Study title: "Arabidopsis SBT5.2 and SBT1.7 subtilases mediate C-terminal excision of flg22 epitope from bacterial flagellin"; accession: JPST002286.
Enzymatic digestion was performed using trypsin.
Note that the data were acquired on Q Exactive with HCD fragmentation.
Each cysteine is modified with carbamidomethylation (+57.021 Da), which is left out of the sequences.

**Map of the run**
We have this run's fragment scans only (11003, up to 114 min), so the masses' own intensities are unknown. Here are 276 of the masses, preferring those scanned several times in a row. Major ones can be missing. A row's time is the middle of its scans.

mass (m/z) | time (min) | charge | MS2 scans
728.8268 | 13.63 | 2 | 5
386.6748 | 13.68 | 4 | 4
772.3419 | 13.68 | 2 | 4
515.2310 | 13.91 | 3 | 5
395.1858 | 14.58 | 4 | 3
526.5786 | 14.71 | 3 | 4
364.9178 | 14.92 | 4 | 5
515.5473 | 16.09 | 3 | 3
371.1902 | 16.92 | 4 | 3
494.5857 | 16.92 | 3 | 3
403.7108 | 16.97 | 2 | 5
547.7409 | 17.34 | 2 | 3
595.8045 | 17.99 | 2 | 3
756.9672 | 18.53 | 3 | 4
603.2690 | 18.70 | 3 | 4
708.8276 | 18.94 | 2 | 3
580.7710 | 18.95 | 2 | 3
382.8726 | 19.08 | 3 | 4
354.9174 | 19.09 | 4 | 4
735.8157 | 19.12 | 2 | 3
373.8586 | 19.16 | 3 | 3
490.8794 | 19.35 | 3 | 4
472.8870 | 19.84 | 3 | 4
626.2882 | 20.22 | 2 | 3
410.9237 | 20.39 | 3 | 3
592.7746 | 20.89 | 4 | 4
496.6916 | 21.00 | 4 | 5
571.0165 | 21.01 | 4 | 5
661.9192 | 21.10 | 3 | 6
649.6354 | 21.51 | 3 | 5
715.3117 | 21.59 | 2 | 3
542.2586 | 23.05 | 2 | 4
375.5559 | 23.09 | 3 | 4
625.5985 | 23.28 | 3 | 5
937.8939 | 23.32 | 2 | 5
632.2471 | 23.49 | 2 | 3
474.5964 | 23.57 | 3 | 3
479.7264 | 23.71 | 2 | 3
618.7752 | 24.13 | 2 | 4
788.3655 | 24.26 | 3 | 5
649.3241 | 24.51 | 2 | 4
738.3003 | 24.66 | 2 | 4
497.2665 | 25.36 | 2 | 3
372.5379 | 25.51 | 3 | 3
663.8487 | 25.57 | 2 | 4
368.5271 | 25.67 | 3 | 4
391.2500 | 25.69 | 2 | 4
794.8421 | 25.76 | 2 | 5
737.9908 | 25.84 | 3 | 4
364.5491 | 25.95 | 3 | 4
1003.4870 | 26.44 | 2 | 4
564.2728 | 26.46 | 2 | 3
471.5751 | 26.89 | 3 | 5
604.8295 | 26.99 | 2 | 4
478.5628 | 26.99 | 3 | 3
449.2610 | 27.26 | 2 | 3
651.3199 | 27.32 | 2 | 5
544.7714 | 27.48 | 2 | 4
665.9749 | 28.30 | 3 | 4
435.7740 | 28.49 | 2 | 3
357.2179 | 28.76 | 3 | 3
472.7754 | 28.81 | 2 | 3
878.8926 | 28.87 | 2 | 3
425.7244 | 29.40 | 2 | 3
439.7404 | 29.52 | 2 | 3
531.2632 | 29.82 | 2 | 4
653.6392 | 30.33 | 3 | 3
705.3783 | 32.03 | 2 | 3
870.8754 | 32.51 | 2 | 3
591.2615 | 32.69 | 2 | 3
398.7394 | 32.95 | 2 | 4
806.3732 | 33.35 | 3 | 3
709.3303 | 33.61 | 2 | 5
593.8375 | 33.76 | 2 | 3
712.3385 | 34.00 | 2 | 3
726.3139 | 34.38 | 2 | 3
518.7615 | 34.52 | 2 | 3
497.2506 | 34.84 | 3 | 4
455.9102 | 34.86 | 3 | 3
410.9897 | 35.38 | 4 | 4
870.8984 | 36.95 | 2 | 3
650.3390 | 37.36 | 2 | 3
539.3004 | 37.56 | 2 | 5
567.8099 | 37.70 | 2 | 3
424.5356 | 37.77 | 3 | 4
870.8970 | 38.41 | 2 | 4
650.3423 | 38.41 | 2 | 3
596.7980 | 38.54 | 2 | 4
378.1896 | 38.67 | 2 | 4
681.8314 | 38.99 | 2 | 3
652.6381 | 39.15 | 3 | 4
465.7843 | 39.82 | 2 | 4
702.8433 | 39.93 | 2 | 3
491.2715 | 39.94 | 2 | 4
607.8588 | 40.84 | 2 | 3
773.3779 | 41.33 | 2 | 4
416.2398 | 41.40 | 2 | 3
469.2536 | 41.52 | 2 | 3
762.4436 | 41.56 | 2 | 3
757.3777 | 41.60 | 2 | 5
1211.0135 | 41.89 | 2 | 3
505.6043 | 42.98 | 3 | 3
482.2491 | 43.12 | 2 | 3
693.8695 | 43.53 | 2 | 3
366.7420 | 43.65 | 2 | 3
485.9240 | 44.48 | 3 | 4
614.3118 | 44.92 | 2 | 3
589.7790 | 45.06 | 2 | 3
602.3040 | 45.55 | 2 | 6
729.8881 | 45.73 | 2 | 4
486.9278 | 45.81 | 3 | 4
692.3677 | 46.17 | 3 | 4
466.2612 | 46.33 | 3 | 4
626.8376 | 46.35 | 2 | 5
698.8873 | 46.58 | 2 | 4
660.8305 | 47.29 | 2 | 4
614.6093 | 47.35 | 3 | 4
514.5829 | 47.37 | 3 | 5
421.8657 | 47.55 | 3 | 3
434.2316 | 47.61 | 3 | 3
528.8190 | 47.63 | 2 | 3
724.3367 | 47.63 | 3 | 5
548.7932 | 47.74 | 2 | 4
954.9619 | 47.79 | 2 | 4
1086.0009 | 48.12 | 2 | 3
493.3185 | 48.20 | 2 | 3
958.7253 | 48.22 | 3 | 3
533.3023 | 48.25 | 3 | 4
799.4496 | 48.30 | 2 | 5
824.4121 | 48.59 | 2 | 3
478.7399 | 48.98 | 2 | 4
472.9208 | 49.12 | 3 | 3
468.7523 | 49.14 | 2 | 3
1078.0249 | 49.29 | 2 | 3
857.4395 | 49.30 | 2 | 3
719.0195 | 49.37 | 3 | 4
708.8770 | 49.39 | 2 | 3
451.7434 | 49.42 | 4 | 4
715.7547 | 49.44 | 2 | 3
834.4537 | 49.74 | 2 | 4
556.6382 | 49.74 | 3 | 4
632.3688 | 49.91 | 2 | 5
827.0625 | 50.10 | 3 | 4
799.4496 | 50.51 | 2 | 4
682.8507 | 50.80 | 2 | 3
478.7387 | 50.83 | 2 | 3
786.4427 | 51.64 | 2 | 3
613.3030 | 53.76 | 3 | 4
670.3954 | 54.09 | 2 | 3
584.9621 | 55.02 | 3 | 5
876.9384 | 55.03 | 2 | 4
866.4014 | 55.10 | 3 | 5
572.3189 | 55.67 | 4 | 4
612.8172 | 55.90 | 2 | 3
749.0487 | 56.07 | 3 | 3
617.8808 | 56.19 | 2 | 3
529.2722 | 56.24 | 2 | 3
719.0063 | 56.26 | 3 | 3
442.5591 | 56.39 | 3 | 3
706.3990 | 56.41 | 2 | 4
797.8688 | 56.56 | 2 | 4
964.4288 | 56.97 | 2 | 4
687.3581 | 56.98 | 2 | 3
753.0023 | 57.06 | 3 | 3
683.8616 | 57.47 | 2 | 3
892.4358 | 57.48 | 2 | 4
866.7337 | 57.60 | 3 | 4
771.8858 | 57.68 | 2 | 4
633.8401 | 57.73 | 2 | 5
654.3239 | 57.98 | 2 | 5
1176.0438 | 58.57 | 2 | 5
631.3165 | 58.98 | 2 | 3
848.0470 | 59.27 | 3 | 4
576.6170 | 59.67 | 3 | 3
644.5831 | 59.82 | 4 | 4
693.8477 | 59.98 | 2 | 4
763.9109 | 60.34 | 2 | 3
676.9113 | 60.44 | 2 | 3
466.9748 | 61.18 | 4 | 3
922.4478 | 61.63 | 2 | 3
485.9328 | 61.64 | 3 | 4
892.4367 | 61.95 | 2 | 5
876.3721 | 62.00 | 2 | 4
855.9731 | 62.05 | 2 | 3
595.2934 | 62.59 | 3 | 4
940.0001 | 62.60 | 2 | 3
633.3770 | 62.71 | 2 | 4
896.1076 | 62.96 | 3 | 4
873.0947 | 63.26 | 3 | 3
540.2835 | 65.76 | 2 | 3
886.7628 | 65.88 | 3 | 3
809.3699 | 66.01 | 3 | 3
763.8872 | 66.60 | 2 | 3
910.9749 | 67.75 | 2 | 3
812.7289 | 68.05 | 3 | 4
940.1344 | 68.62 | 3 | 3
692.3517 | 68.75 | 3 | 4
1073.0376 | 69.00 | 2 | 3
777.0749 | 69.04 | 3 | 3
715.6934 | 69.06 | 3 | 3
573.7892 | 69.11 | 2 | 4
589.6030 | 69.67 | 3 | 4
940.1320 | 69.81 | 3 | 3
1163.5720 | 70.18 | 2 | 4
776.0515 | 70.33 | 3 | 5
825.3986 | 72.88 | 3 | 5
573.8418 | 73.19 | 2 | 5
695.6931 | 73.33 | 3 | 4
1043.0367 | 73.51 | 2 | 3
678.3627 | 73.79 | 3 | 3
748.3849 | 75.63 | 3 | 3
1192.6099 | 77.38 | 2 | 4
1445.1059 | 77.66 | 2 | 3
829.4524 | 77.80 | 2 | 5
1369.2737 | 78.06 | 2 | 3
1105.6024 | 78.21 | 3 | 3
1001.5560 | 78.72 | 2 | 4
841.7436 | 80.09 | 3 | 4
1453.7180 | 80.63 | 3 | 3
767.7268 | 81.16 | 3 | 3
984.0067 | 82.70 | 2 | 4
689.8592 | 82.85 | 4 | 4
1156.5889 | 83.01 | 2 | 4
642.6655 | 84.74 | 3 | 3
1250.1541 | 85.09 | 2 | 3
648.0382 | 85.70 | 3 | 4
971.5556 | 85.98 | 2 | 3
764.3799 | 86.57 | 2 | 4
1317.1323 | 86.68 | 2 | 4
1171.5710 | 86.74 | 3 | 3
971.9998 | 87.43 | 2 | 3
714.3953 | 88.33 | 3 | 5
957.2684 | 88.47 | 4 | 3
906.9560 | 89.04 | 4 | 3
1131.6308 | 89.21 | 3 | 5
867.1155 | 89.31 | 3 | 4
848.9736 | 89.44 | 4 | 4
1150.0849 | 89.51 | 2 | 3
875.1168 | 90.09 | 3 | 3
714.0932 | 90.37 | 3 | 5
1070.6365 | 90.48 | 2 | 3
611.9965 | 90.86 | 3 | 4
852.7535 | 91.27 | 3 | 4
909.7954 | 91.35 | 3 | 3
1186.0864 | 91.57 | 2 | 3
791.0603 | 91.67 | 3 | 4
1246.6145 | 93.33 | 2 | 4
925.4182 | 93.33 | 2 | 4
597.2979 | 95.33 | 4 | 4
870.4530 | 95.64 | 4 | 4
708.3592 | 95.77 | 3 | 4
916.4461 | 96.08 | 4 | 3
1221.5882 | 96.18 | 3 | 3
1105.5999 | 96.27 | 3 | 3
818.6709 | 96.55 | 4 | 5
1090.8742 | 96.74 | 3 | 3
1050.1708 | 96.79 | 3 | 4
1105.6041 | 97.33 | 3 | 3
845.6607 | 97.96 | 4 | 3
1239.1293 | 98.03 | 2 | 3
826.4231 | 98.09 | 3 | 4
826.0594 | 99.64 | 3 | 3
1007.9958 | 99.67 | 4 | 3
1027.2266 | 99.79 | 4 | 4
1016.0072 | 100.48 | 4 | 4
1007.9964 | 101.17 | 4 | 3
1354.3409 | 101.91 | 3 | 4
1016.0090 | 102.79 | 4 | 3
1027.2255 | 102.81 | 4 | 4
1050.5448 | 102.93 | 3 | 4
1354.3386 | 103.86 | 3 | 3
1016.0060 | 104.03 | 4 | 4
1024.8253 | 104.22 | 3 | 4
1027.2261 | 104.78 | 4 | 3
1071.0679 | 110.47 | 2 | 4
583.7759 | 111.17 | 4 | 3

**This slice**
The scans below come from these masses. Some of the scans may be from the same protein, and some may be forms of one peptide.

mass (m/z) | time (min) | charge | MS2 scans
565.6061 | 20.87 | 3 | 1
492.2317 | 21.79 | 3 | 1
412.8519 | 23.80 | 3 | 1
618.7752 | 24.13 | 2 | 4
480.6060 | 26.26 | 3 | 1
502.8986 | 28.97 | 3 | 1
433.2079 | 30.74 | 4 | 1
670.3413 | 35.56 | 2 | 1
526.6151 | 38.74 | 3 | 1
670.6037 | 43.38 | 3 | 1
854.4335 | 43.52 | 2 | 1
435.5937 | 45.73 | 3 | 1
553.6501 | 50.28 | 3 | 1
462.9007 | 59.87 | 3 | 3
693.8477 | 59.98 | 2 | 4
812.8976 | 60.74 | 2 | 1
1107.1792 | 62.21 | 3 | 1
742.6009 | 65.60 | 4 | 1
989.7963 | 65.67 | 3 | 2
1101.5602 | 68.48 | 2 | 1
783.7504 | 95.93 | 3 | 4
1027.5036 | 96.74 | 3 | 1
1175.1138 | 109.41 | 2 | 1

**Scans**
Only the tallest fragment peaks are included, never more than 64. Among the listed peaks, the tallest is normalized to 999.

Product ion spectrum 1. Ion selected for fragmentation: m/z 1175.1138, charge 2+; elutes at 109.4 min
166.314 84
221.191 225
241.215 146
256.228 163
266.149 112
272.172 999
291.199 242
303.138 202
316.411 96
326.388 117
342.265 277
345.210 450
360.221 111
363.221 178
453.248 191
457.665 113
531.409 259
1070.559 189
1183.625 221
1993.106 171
Candidate: NPLQLGVCANVLGLANVTAGDPR
Estimated confidence: weak
Next best: nothing close
Fragment ions: 272.172: y2; 1070.559: y11; 1183.625: y12; 453.248: b4

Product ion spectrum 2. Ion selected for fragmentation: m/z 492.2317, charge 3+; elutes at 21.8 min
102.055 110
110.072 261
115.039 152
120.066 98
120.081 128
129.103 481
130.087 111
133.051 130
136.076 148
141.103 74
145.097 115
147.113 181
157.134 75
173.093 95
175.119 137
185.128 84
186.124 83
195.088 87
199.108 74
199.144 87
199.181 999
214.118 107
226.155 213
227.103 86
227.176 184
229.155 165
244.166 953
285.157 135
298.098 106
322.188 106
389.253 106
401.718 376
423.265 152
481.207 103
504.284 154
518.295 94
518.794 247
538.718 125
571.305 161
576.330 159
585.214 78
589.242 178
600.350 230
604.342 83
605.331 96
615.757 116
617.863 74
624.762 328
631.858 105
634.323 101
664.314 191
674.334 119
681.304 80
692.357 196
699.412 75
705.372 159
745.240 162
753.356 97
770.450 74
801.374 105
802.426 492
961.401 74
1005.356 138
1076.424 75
Candidate: IIATDCHCPYPK
Estimated confidence: very strong
Next best: nothing close
Fragment ions: 147.113: y1; 244.166: y2; 504.284: y4; 664.314: y5; 801.374: y6; 961.401: y7; 481.207: y7^2+; 1076.424: y8; 538.718: y8^2+; 589.242: y9^2+; 624.762: y10^2+; 681.304: y11^2+; 227.176: b2; 129.103: y1-18; 130.087: y1-17; 226.155: y2-18; 615.757: y10-18^2+; 199.181: a2; 145.097: internal AT-28; 157.134: internal IA-28; 173.093: internal AT; 185.128: internal IA; 298.098: internal CH; 110.072: immonium H; 136.076: immonium Y

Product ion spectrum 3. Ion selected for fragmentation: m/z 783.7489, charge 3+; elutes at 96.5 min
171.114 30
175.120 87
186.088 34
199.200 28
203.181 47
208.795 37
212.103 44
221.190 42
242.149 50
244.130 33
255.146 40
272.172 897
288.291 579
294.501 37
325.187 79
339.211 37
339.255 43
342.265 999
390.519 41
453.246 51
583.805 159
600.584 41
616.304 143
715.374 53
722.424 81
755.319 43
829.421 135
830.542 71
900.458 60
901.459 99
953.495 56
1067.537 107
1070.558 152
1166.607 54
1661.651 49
Candidate: NPLQLGVCANVLGLANVTAGDPR
Estimated confidence: very strong
Next best: nothing close
Fragment ions: 175.120: y1; 272.172: y2; 616.304: y6; 715.374: y7; 829.421: y8; 900.458: y9; 1070.558: y11; 212.103: b2; 325.187: b3; 453.246: b4; 722.424: b7; 953.495: b9; 1067.537: b10; 1166.607: b11; 255.146: y2-17; 583.805: y12-17^2+; 171.114: internal LG; 186.088: internal AN; 242.149: internal LQ

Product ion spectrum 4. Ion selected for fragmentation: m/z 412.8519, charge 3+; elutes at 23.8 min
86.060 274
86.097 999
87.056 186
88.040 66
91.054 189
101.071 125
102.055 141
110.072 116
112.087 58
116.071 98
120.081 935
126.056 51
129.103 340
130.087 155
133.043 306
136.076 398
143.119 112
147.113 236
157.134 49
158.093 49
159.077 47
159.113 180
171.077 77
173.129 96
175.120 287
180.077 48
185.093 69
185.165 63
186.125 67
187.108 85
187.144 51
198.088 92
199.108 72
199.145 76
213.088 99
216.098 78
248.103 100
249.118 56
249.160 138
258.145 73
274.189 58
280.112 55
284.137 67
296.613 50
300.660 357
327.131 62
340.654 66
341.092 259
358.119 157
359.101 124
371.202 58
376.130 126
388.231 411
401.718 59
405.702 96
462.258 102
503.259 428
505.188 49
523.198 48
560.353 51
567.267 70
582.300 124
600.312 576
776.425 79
Candidate: QSCFNPDNVR
Estimated confidence: very strong
Next best: nothing close
Fragment ions: 175.120: y1; 274.189: y2; 388.231: y3; 503.259: y4; 600.312: y5; 300.660: y5^2+; 216.098: b2; 376.130: b3; 523.198: b4; 158.093: y1-17; 371.202: y3-17; 582.300: y5-18; 198.088: b2-18; 358.119: b3-18; 359.101: b3-17; 505.188: b4-18; 101.071: a1; 327.131: internal NPD; 87.056: immonium N; 88.040: immonium D; 112.087: immonium R-17; 120.081: immonium F; 133.043: immonium C(cam)

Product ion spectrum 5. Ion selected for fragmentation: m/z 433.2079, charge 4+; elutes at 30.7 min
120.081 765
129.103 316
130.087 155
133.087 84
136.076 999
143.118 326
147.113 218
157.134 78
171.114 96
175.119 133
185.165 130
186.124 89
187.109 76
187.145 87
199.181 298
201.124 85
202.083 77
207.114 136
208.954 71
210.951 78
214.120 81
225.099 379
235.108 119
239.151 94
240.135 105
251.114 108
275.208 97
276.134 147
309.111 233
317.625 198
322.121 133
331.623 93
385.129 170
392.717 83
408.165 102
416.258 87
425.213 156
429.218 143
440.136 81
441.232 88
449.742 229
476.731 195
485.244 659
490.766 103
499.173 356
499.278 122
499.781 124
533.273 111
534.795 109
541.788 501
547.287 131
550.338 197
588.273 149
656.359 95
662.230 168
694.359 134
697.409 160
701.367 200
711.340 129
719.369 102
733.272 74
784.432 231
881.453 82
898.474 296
Candidate: SHCNYAVNSFFQKK
Estimated confidence: very strong
Next best: nothing close
Fragment ions: 147.113: y1; 275.208: y2; 550.338: y4; 697.409: y5; 784.432: y6; 392.717: y6^2+; 898.474: y7; 449.742: y7^2+; 499.278: y8^2+; 534.795: y9^2+; 225.099: b2; 385.129: b3; 499.173: b4; 662.230: b5; 331.623: b5^2+; 733.272: b6; 129.103: y1-18; 130.087: y1-17; 881.453: y7-17; 441.232: y7-17^2+; 490.766: y8-17^2+; 408.165: b7-17^2+; 143.118: internal AV-28; 171.114: internal AV; 186.124: internal VN-28; 202.083: internal NS; 207.114: internal YA-28; 214.120: internal VN; 235.108: internal YA; 276.134: internal FQ; 120.081: immonium F; 136.076: immonium Y; 499.781: y8^2+ M+1

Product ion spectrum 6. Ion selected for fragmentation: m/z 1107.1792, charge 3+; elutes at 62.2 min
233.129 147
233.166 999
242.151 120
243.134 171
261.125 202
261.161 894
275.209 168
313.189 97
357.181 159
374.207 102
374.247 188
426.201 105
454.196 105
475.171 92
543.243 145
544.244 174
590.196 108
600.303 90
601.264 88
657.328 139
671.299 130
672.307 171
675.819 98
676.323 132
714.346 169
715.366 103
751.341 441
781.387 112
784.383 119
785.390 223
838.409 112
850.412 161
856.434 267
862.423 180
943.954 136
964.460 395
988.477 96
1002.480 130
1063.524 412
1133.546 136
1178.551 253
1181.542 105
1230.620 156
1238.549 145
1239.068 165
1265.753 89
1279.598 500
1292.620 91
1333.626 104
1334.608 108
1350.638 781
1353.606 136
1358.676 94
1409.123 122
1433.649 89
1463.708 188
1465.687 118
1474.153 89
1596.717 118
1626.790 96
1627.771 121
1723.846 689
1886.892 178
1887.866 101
Candidate: FIIENGGIDTEEDYPYIATDVNVCNSDKK
Estimated confidence: very strong
Next best: nothing close
Fragment ions: 275.209: y2; 751.341: y6; 850.412: y7; 964.460: y8; 1063.524: y9; 1178.551: y10; 1279.598: y11; 1350.638: y12; 675.819: y12^2+; 1463.708: y13; 1626.790: y14; 1723.846: y15; 862.423: y15^2+; 1886.892: y16; 943.954: y16^2+; 1238.549: y21^2+; 1409.123: y25^2+; 261.161: b2; 374.247: b3; 1433.649: b13; 1596.717: b14; 600.303: b5-17; 657.328: b6-17; 714.346: b7-17; 233.166: a2; 233.129: internal YP-28; 243.134: internal IE; 261.125: internal YP; 313.189: internal VNV; 357.181: internal IEN; 374.207: internal PYI; 475.171: internal DTEE; 676.323: y12^2+ M+1

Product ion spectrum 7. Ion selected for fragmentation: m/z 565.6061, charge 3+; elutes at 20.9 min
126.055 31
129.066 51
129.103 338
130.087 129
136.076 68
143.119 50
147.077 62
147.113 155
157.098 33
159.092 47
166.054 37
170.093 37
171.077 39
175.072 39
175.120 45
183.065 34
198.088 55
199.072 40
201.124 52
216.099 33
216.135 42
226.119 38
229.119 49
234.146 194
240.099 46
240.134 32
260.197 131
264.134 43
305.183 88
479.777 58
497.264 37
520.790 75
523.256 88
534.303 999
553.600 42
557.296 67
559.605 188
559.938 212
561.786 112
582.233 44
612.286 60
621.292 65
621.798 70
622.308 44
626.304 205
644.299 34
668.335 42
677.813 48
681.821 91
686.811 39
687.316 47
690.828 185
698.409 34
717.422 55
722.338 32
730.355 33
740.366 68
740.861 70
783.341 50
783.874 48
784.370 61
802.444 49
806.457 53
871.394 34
Candidate: QSVEEERGSAVSMASK
Estimated confidence: very strong
Next best: nothing close
Fragment ions: 147.113: y1; 234.146: y2; 305.183: y3; 523.256: y5; 497.264: y10^2+; 561.786: y11^2+; 626.304: y12^2+; 690.828: y13^2+; 740.366: y14^2+; 783.874: y15^2+; 216.099: b2; 129.103: y1-18; 130.087: y1-17; 216.135: y2-18; 681.821: y13-18^2+; 198.088: b2-18; 199.072: b2-17; 621.292: b12-18^2+; 686.811: b13-18^2+; 722.338: b14-18^2+; 559.605: prec-18^3+; 559.938: prec-18^3+ M+1; 621.798: b12-18^2+ M+1; 687.316: b13-18^2+ M+1; 740.861: y14^2+ M+1; 784.370: y15^2+ M+1

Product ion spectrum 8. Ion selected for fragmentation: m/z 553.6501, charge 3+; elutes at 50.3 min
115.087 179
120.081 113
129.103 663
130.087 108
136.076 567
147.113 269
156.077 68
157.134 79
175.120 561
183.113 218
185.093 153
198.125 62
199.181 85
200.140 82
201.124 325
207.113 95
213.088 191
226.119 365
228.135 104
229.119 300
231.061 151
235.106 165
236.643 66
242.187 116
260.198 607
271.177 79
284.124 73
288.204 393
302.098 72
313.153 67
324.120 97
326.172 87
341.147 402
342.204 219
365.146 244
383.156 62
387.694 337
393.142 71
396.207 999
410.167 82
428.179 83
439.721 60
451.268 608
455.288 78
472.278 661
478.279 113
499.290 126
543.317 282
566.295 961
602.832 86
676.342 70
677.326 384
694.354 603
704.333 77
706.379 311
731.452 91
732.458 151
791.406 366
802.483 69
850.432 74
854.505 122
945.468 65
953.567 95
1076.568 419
Candidate: LDLIKPSSVYAPDIK
Estimated confidence: very strong
Next best: nothing close
Fragment ions: 147.113: y1; 260.198: y2; 472.278: y4; 236.643: y4^2+; 543.317: y5; 706.379: y6; 1076.568: y10; 602.832: y11^2+; 229.119: b2; 342.204: b3; 455.288: b4; 854.505: b8; 953.567: b9; 129.103: y1-18; 130.087: y1-17; 242.187: y2-18; 201.124: a2; 284.124: internal APD; 326.172: internal PDI; 136.076: immonium Y

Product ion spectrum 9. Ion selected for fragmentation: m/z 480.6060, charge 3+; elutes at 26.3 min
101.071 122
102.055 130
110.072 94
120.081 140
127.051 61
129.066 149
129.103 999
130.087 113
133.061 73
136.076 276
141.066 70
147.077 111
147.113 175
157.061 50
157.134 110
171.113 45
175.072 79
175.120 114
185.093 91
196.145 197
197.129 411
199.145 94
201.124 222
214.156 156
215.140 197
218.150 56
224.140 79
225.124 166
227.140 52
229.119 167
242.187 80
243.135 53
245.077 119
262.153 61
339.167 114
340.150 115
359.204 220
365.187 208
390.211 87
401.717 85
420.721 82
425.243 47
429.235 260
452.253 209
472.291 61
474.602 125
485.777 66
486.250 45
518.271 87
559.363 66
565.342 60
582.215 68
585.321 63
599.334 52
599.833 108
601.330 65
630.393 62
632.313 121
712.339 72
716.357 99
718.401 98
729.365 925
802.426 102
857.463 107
Candidate: QLDLIKPNQQSR
Estimated confidence: very strong
Next best: nothing close
Fragment ions: 175.120: y1; 262.153: y2; 390.211: y3; 518.271: y4; 632.313: y5; 729.365: y6; 365.187: y6^2+; 857.463: y7; 429.235: y7^2+; 485.777: y8^2+; 599.833: y10^2+; 712.339: y6-17; 420.721: y7-17^2+; 224.140: b2-18; 225.124: b2-17; 339.167: b3-18; 340.150: b3-17; 452.253: b4-18; 565.342: b5-18; 101.071: a1; 214.156: a2; 474.602: prec-18^3+
Likely co-fragmented peptide: ELDELPSR, charge 2, m/z 479.75; its peaks: 243.135: b2; 359.204: y3; 472.291: y4; 601.330: y5; 716.357: y6

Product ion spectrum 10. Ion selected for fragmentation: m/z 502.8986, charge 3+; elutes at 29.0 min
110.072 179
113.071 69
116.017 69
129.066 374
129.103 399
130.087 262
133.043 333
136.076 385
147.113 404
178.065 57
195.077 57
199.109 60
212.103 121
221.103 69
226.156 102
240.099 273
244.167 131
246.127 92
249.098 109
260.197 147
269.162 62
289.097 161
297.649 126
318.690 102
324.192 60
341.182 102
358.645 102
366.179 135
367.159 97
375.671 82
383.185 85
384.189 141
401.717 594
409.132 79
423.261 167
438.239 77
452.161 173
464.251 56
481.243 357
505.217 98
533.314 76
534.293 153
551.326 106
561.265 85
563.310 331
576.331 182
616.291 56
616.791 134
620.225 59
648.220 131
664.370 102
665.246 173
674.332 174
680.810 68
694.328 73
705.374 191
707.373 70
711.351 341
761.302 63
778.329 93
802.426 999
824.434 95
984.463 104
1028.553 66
Candidate: EQQHCICQYLK
Estimated confidence: very strong
Next best: nothing close
Fragment ions: 147.113: y1; 260.197: y2; 423.261: y3; 551.326: y4; 711.351: y5; 824.434: y6; 984.463: y7; 561.265: y8^2+; 129.103: y1-18; 130.087: y1-17; 534.293: y4-17; 694.328: y5-17; 680.810: y10-17^2+; 240.099: b2-18; 505.217: b4-18; 665.246: b5-18; 778.329: b6-18; 452.161: internal CQY; 110.072: immonium H; 133.043: immonium C(cam); 136.076: immonium Y

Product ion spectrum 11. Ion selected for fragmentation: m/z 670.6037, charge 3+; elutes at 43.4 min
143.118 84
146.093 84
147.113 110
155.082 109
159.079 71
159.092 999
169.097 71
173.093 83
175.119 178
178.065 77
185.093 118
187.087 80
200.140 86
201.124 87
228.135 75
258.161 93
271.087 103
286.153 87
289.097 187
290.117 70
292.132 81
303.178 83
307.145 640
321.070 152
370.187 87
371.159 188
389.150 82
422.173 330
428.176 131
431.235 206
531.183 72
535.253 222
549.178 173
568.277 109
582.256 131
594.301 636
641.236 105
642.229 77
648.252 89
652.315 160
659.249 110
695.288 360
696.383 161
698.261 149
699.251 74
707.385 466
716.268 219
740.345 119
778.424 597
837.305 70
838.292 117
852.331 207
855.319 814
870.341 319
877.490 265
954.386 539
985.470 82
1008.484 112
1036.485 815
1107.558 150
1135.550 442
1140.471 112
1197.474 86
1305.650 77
Candidate: QCPSGEGPGWVCCLDCK
Estimated confidence: very strong
Next best: nothing close
Fragment ions: 147.113: y1; 307.145: y2; 422.173: y3; 535.253: y4; 695.288: y5; 855.319: y6; 954.386: y7; 1140.471: y8; 1197.474: y9; 289.097: b2; 659.249: b6; 716.268: b7; 870.341: b9; 290.117: y2-17; 837.305: y6-18; 838.292: y6-17; 271.087: b2-18; 641.236: b6-18; 642.229: b6-17; 698.261: b7-18; 699.251: b7-17; 852.331: b9-18; 155.082: internal GP; 185.093: internal PS; 258.161: internal WV-28; 286.153: internal WV; 321.070: internal CC; 371.159: internal PSGE; 389.150: internal CLD; 428.176: internal PSGEG; 549.178: internal CCLD; 159.092: immonium W

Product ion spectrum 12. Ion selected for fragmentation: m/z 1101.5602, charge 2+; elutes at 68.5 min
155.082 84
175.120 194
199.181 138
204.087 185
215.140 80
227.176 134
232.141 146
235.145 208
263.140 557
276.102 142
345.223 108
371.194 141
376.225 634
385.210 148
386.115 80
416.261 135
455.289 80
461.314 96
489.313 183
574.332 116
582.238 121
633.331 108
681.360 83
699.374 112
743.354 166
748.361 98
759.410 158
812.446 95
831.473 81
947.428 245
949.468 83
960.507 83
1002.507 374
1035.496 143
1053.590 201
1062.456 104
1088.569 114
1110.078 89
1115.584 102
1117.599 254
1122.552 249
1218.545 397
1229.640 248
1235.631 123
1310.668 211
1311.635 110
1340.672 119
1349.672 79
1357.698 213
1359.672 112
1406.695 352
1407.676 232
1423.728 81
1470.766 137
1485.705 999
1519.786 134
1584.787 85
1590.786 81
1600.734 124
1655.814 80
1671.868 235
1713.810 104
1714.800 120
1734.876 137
Candidate: YVLILDPGIGVDSSYGTYNR
Estimated confidence: strong
Next best: nothing close
Fragment ions: 175.120: y1; 947.428: y8; 1062.456: y9; 1218.545: y11; 1485.705: y14; 743.354: y14^2+; 1600.734: y15; 1713.810: y16; 263.140: b2; 376.225: b3; 489.313: b4; 235.145: a2; 461.314: a4; 385.210: internal IGVD; 455.289: internal LILD; 1714.800: y16 M+1

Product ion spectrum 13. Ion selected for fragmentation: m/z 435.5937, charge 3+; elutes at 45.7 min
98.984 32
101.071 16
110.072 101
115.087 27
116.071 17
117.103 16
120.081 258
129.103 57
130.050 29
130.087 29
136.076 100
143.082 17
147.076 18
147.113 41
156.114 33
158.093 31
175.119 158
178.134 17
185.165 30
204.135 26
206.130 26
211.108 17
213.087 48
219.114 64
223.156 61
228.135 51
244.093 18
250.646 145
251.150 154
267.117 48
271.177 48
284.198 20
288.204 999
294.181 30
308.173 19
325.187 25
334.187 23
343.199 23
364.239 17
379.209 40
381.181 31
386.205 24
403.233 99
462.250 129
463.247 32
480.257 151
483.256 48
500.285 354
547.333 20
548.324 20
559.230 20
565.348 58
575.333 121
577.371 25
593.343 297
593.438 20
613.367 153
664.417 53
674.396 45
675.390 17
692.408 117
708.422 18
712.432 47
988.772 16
Candidate: HLGATLVLPDIR
Estimated confidence: very strong
Next best: nothing close
Fragment ions: 175.119: y1; 288.204: y2; 403.233: y3; 500.285: y4; 250.646: y4^2+; 613.367: y5; 712.432: y6; 251.150: b2; 308.173: b3; 379.209: b4; 480.257: b5; 593.343: b6; 692.408: b7; 158.093: y1-17; 271.177: y2-17; 386.205: y3-17; 483.256: y4-17; 462.250: b5-18; 575.333: b6-18; 674.396: b7-18; 223.156: a2; 565.348: a6; 664.417: a7; 213.087: internal PD; 343.199: internal LGAT; 110.072: immonium H

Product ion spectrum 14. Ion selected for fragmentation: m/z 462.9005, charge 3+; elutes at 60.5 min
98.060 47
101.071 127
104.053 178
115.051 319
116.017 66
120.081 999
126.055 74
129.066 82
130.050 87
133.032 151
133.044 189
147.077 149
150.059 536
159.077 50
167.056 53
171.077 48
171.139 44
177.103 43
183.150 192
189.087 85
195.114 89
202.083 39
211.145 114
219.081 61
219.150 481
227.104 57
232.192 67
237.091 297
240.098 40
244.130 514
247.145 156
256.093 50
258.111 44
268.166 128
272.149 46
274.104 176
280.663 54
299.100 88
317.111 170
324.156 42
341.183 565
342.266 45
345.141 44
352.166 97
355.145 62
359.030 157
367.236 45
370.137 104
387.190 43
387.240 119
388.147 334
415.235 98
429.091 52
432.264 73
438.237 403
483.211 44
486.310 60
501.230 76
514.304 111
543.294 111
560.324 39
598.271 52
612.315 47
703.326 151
Candidate: VFPIGFQCPPPQ
Estimated confidence: very strong
Next best: nothing close
Fragment ions: 147.077: y1; 244.130: y2; 341.183: y3; 438.237: y4; 598.271: y5; 247.145: b2; 514.304: b5; 129.066: y1-18; 130.050: y1-17; 227.104: y2-17; 324.156: y3-17; 219.150: a2; 486.310: a5; 268.166: internal PIG; 355.145: internal CPP; 415.235: internal FPIG; 543.294: internal PIGFQ; 703.326: internal PIGFQC; 101.071: immonium Q; 120.081: immonium F; 133.044: immonium C(cam)

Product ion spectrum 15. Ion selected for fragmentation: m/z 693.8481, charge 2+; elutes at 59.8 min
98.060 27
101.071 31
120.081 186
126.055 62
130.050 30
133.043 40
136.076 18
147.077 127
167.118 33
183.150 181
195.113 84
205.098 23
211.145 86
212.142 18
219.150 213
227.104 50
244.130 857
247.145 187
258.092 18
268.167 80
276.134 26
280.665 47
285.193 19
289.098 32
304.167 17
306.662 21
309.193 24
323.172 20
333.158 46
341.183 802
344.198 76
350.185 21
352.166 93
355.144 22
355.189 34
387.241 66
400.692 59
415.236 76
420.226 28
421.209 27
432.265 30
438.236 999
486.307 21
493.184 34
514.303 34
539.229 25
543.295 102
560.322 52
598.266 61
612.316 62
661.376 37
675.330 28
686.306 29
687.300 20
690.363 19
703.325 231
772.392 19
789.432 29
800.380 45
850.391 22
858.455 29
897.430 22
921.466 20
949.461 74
The same neutral mass as scan 14, in a different charge state. The peaks in common include scan 14's b2, b5, y1, y2, y3, y4 and y5.
Candidate: VFPIGFQCPPPQ
Estimated confidence: very strong
Next best: nothing close
Fragment ions: 147.077: y1; 244.130: y2; 341.183: y3; 438.236: y4; 598.266: y5; 247.145: b2; 344.198: b3; 514.303: b5; 661.376: b6; 789.432: b7; 949.461: b8; 130.050: y1-17; 227.104: y2-17; 323.172: y3-18; 420.226: y4-18; 421.209: y4-17; 219.150: a2; 486.307: a5; 921.466: a8; 167.118: internal PP-28; 183.150: internal PI-28; 195.113: internal PP; 205.098: internal GF; 211.145: internal PI; 258.092: internal CP; 268.167: internal PIG; 276.134: internal FQ; 289.098: internal QC; 333.158: internal GFQ; 355.144: internal CPP; 415.236: internal FPIG; 493.184: internal GFQC; 543.295: internal PIGFQ; 703.325: internal PIGFQC; 101.071: immonium Q; 120.081: immonium F; 133.043: immonium C(cam)

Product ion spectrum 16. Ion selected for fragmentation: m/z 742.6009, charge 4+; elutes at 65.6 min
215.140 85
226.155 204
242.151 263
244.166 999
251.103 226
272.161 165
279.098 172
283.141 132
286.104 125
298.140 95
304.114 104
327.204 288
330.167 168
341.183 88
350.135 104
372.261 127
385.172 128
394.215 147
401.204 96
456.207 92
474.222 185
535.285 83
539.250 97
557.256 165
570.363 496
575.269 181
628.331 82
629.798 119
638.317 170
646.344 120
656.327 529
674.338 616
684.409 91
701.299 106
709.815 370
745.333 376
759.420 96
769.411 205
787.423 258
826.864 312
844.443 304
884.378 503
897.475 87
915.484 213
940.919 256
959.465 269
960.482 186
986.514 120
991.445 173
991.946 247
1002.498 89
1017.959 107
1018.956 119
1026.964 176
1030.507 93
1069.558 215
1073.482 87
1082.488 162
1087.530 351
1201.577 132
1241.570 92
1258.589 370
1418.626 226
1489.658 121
Candidate: TGLSDTVLQATLDYACGNGADCNPTKPK
Estimated confidence: very strong
Next best: nothing close
Fragment ions: 244.166: y2; 372.261: y3; 570.363: y5; 684.409: y6; 844.443: y7; 959.465: y8; 1030.507: y9; 1087.530: y10; 1201.577: y11; 1258.589: y12; 629.798: y12^2+; 1418.626: y13; 709.815: y13^2+; 1489.658: y14; 745.333: y14^2+; 826.864: y15^2+; 884.378: y16^2+; 940.919: y17^2+; 991.445: y18^2+; 1026.964: y19^2+; 272.161: b3; 474.222: b5; 575.269: b6; 674.338: b7; 787.423: b8; 915.484: b9; 986.514: b10; 226.155: y2-18; 1241.570: y12-17; 701.299: y13-17^2+; 1017.959: y19-18^2+; 1082.488: y20-17^2+; 341.183: b4-18; 456.207: b5-18; 557.256: b6-18; 656.327: b7-18; 769.411: b8-18; 897.475: b9-18; 1069.558: b11-18; 646.344: a7; 215.140: internal TL; 242.151: internal LQ; 251.103: internal DY-28; 279.098: internal DY; 286.104: internal SDT-18; 304.114: internal SDT; 327.204: internal PTK; 330.167: internal TLD; 350.135: internal DYA; 401.204: internal ATLD; 991.946: y18^2+ M+1

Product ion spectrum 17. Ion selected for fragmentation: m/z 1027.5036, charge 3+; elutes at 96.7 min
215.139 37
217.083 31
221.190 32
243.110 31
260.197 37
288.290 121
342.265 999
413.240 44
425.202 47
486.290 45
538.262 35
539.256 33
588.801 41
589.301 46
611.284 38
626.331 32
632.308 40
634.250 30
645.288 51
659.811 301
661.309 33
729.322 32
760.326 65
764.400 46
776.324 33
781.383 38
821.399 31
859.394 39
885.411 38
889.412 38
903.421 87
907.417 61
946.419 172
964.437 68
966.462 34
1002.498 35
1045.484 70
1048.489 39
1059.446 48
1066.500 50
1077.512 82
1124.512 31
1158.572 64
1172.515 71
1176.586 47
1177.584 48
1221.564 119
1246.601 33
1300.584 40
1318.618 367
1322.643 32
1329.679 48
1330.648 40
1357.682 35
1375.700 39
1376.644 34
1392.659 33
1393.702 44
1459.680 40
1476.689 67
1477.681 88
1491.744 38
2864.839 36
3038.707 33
Candidate: FGVCGSWLGLVSEVIGTPPSQECCSLIK
Estimated confidence: strong
Next best: nothing close
Fragment ions: 260.197: y2; 1124.512: y9; 1221.564: y10; 611.284: y10^2+; 1318.618: y11; 659.811: y11^2+; 1476.689: y13; 1002.498: y18^2+; 907.417: b8; 964.437: b9; 1077.512: b10; 1176.586: b11; 1392.659: b13; 1491.744: b14; 776.324: b7-18; 889.412: b8-18; 946.419: b9-18; 1158.572: b11-18; 1177.584: b11 M+1; 1477.681: y13 M+1

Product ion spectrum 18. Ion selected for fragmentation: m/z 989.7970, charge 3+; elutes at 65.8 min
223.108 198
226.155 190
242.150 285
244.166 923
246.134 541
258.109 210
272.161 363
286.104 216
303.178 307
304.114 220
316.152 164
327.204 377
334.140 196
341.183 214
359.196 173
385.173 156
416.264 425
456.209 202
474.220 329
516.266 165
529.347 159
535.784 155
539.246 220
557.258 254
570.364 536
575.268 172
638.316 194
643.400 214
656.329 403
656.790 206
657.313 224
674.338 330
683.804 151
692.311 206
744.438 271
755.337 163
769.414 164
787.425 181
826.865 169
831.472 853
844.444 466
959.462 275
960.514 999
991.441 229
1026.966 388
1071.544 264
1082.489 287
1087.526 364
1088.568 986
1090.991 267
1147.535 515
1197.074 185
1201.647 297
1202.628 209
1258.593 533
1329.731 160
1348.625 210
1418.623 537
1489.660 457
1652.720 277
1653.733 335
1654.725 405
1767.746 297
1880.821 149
Same neutral mass as scan 16, in a different charge state and at about the same time. The peaks in common include scan 16's y8, y10, y12, y13, y14, y15^2+, y18^2+ and y19^2+.
Candidate: TGLSDTVLQATLDYACGNGADCNPTKPK
Estimated confidence: very strong
Next best: nothing close
Fragment ions: 244.166: y2; 570.364: y5; 844.444: y7; 959.462: y8; 1087.526: y10; 1258.593: y12; 1418.623: y13; 1489.660: y14; 1652.720: y15; 826.865: y15^2+; 1767.746: y16; 1880.821: y17; 991.441: y18^2+; 1026.966: y19^2+; 1090.991: y20^2+; 1147.535: y21^2+; 1197.074: y22^2+; 1348.625: y25^2+; 272.161: b3; 359.196: b4; 474.220: b5; 575.268: b6; 674.338: b7; 787.425: b8; 226.155: y2-18; 1082.489: y20-17^2+; 341.183: b4-18; 456.209: b5-18; 557.258: b6-18; 656.329: b7-18; 769.414: b8-18; 242.150: internal LQ; 286.104: internal SDT-18; 304.114: internal SDT; 316.152: internal LSD; 327.204: internal PTK; 1653.733: y15 M+1; 1654.725: y15 M+2

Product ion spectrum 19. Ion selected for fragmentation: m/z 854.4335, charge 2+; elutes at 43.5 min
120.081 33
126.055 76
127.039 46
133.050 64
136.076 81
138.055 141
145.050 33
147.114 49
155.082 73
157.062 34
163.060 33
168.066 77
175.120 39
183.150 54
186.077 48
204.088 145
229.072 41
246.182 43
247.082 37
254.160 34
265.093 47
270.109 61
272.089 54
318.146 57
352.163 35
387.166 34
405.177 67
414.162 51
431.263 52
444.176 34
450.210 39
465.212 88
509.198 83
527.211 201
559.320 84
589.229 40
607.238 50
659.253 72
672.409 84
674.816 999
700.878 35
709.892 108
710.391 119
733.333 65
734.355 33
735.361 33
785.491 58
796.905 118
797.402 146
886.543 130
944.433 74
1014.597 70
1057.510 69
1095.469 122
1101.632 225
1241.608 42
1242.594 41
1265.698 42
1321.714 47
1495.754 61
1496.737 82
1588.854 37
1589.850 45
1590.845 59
Candidate: SSDPGYSQTLLQNAVK
Estimated confidence: very strong
Next best: nothing close
Fragment ions: 147.114: y1; 246.182: y2; 431.263: y4; 559.320: y5; 672.409: y6; 785.491: y7; 886.543: y8; 1014.597: y9; 1101.632: y10; 1321.714: y12; 709.892: y13^2+; 444.176: b5; 607.238: b6; 700.878: y13-18^2+; 157.062: b2-18; 272.089: b3-18; 589.229: b6-18; 270.109: internal DPG; 318.146: internal PGY; 405.177: internal PGYS; 136.076: immonium Y; 710.391: y13^2+ M+1

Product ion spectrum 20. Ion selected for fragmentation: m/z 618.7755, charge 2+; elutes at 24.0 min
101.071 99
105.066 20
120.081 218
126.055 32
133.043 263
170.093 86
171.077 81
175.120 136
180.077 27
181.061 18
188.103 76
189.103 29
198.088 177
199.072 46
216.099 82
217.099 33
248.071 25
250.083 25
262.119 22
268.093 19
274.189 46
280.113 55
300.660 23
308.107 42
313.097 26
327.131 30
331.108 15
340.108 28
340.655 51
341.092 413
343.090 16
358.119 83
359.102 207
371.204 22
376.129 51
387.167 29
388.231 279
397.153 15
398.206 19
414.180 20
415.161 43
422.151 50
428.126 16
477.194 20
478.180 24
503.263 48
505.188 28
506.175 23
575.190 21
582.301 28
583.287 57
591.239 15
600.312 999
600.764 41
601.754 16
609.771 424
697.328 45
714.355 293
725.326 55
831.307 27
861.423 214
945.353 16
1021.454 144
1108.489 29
Same neutral mass as scan 4, in a different charge state and at about the same time. Recurring here: scan 4's b2, b3, y1, y2, y3, y4, y5 and y5^2+.
Candidate: QSCFNPDNVR
Estimated confidence: very strong
Next best: nothing close
Fragment ions: 175.120: y1; 274.189: y2; 388.231: y3; 503.263: y4; 600.312: y5; 300.660: y5^2+; 714.355: y6; 861.423: y7; 1021.454: y8; 1108.489: y9; 216.099: b2; 376.129: b3; 371.204: y3-17; 582.301: y5-18; 583.287: y5-17; 697.328: y6-17; 198.088: b2-18; 199.072: b2-17; 358.119: b3-18; 359.102: b3-17; 505.188: b4-18; 506.175: b4-17; 831.307: b7-18; 945.353: b8-18; 101.071: a1; 188.103: a2; 609.771: prec-18^2+; 248.071: internal SC; 262.119: internal FN; 280.113: internal CF-28; 308.107: internal CF; 327.131: internal NPD; 422.151: internal CFN; 120.081: immonium F; 133.043: immonium C(cam)

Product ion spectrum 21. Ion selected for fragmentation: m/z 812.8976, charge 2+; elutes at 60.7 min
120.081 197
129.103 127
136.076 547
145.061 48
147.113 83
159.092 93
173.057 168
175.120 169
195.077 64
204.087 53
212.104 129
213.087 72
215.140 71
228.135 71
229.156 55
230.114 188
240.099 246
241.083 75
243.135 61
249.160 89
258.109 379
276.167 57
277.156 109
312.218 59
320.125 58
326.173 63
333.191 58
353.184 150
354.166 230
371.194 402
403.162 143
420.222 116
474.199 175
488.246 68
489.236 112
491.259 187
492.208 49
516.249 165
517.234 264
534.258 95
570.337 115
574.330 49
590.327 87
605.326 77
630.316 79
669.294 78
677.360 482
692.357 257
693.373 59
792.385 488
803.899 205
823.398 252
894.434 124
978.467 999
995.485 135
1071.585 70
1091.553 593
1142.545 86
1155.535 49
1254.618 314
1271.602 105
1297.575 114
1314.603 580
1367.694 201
Candidate: QELYLWDSVASSAR
Estimated confidence: strong
Next best: nothing close
Fragment ions: 175.120: y1; 333.191: y3; 420.222: y4; 491.259: y5; 590.327: y6; 677.360: y7; 792.385: y8; 978.467: y9; 1091.553: y10; 1254.618: y11; 1367.694: y12; 258.109: b2; 371.194: b3; 534.258: b4; 240.099: b2-18; 241.083: b2-17; 353.184: b3-18; 354.166: b3-17; 516.249: b4-18; 517.234: b4-17; 630.316: b5-17; 230.114: a2; 803.899: prec-18^2+; 215.140: internal EL-28; 243.135: internal EL; 249.160: internal LY-28; 277.156: internal LY; 136.076: immonium Y; 159.092: immonium W

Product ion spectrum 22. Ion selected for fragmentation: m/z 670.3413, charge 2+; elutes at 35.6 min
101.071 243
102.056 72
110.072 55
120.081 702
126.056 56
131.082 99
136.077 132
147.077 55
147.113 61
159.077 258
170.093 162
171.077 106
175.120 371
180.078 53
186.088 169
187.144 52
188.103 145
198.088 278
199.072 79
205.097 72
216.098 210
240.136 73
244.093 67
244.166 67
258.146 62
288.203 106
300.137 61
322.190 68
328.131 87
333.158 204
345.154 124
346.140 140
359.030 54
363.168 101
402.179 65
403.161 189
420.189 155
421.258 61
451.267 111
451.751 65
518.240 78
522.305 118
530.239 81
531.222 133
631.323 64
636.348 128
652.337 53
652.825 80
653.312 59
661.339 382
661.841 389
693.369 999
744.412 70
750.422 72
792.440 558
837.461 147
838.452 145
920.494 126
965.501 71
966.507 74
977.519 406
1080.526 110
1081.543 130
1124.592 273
Candidate: QSFGQVGNAYIR
Estimated confidence: very strong
Next best: nothing close
Fragment ions: 175.120: y1; 288.203: y2; 451.267: y3; 522.305: y4; 636.348: y5; 693.369: y6; 792.440: y7; 920.494: y8; 977.519: y9; 1124.592: y10; 216.098: b2; 363.168: b3; 420.189: b4; 198.088: b2-18; 199.072: b2-17; 345.154: b3-18; 346.140: b3-17; 402.179: b4-18; 403.161: b4-17; 530.239: b5-18; 531.222: b5-17; 101.071: a1; 188.103: a2; 661.339: prec-18^2+; 186.088: internal GQ; 205.097: internal FG; 333.158: internal FGQ; 120.081: immonium F; 136.077: immonium Y; 661.841: prec-18^2+ M+1

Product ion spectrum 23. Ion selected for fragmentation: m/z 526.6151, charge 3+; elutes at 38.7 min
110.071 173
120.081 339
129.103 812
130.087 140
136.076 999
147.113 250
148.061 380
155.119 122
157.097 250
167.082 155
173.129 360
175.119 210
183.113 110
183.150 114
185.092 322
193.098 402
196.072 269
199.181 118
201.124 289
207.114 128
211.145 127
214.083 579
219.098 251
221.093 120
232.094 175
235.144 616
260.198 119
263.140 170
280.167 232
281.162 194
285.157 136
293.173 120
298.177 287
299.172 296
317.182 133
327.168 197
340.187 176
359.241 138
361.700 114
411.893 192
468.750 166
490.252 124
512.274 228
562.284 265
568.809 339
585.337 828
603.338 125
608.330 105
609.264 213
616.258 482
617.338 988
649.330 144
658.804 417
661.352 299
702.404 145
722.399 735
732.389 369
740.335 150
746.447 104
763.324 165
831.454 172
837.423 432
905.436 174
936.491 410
Candidate: GSSLPSIVDHPEAIR
Estimated confidence: very strong
Next best: nothing close
Fragment ions: 175.119: y1; 359.241: y3; 585.337: y5; 293.173: y5^2+; 722.399: y6; 361.700: y6^2+; 837.423: y7; 936.491: y8; 468.750: y8^2+; 568.809: y10^2+; 617.338: y11^2+; 232.094: b3; 608.330: y11-18^2+; 214.083: b3-18; 327.168: b4-18; 280.167: internal SLP-18; 298.177: internal SLP; 512.274: internal PSIVD; 649.330: internal PSIVDH; 110.071: immonium H

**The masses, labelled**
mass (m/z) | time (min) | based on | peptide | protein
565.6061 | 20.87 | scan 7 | QSVEEERGSAVSMASK | VLN4
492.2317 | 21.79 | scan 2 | IIATDCHCPYPK | Bifunctional inhibitor/lipid-transfer protein/seed storage 2S albumin superfamily protein (Q9C9T4)
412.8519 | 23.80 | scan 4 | QSCFNPDNVR | PDCB1
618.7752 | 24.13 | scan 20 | QSCFNPDNVR | PDCB1
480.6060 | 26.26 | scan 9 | QLDLIKPNQQSR | VLN4
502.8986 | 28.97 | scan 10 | EQQHCICQYLK | Bifunctional inhibitor/lipid-transfer protein/seed storage 2S albumin superfamily protein (Q9C9T4)
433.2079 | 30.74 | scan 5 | SHCNYAVNSFFQKK | PDCB1
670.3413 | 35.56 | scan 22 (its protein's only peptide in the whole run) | QSFGQVGNAYIR | terE (rests on one peptide)
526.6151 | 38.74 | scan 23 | GSSLPSIVDHPEAIR | At4g39010
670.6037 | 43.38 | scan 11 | QCPSGEGPGWVCCLDCK | XYL1
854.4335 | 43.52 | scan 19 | SSDPGYSQTLLQNAVK | At4g39010
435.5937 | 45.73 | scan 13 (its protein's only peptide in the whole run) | HLGATLVLPDIR | MSR1 (or a close relative) (rests on one peptide)
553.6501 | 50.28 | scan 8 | LDLIKPSSVYAPDIK | Maltase (A0A7G2FDZ4)
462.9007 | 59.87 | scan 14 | VFPIGFQCPPPQ | Bifunctional inhibitor/lipid-transfer protein/seed storage 2S albumin superfamily protein (Q9SUX0)
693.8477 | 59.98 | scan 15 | VFPIGFQCPPPQ | Bifunctional inhibitor/lipid-transfer protein/seed storage 2S albumin superfamily protein (Q9SUX0)
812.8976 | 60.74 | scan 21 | QELYLWDSVASSAR | Maltase (A0A7G2FDZ4)
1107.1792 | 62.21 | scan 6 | FIIENGGIDTEEDYPYIATDVNVCNSDKK | RD21C
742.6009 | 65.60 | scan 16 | TGLSDTVLQATLDYACGNGADCNPTKPK | PDCB1
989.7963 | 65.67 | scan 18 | TGLSDTVLQATLDYACGNGADCNPTKPK | PDCB1
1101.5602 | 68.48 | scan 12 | YVLILDPGIGVDSSYGTYNR | Maltase (A0A7G2FDZ4)
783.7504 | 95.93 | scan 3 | NPLQLGVCANVLGLANVTAGDPR | Bifunctional inhibitor/lipid-transfer protein/seed storage 2S albumin superfamily protein (Q9SUX0)
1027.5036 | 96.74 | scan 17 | FGVCGSWLGLVSEVIGTPPSQECCSLIK | At4g00165
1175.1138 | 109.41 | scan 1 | NPLQLGVCANVLGLANVTAGDPR (uncertain) | Bifunctional inhibitor/lipid-transfer protein/seed storage 2S albumin superfamily protein (Q9SUX0), if the peptide is right

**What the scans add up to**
- Scans 2 and 10: 2 peptides of Bifunctional inhibitor/lipid-transfer protein/seed storage 2S albumin superfamily protein (At1g73780, Q9C9T4, Arabidopsis thaliana). These scans cover residues 61-71 and 86-97 of its 98 residues.
- Scans 3, 14 and 15: 2 peptides of Bifunctional inhibitor/lipid-transfer protein/seed storage 2S albumin superfamily protein (At4g22490, Q9SUX0, Arabidopsis thaliana). These scans cover residues 40-62 and 109-120 of its 120 residues. Scan 1 may belong here too.
- Scans 4, 5, 16, 18 and 20: 3 peptides of PLASMODESMATA CALLOSE-BINDING PROTEIN 1 (PDCB1, Q9FNQ2, Arabidopsis thaliana). These scans cover residues 26-77 of its 201 residues.
- Scans 7 and 9: 2 peptides of Villin-4 (VLN4, O65570, Arabidopsis thaliana). These scans cover residues 444-459 and 577-588 of its 974 residues.
- Scans 8, 12 and 21: 3 peptides of Maltase (AT9943_LOCUS18913, A0A7G2FDZ4, Arabidopsis thaliana). These scans cover residues 479-493, 805-824 and 1046-1059 of its 1324 residues.
- Scans 19 and 23: 2 peptides of Endoglucanase 24 (At4g39010, Q93YQ7, Arabidopsis thaliana). These scans cover residues 193-208 and 417-431 of its 497 residues.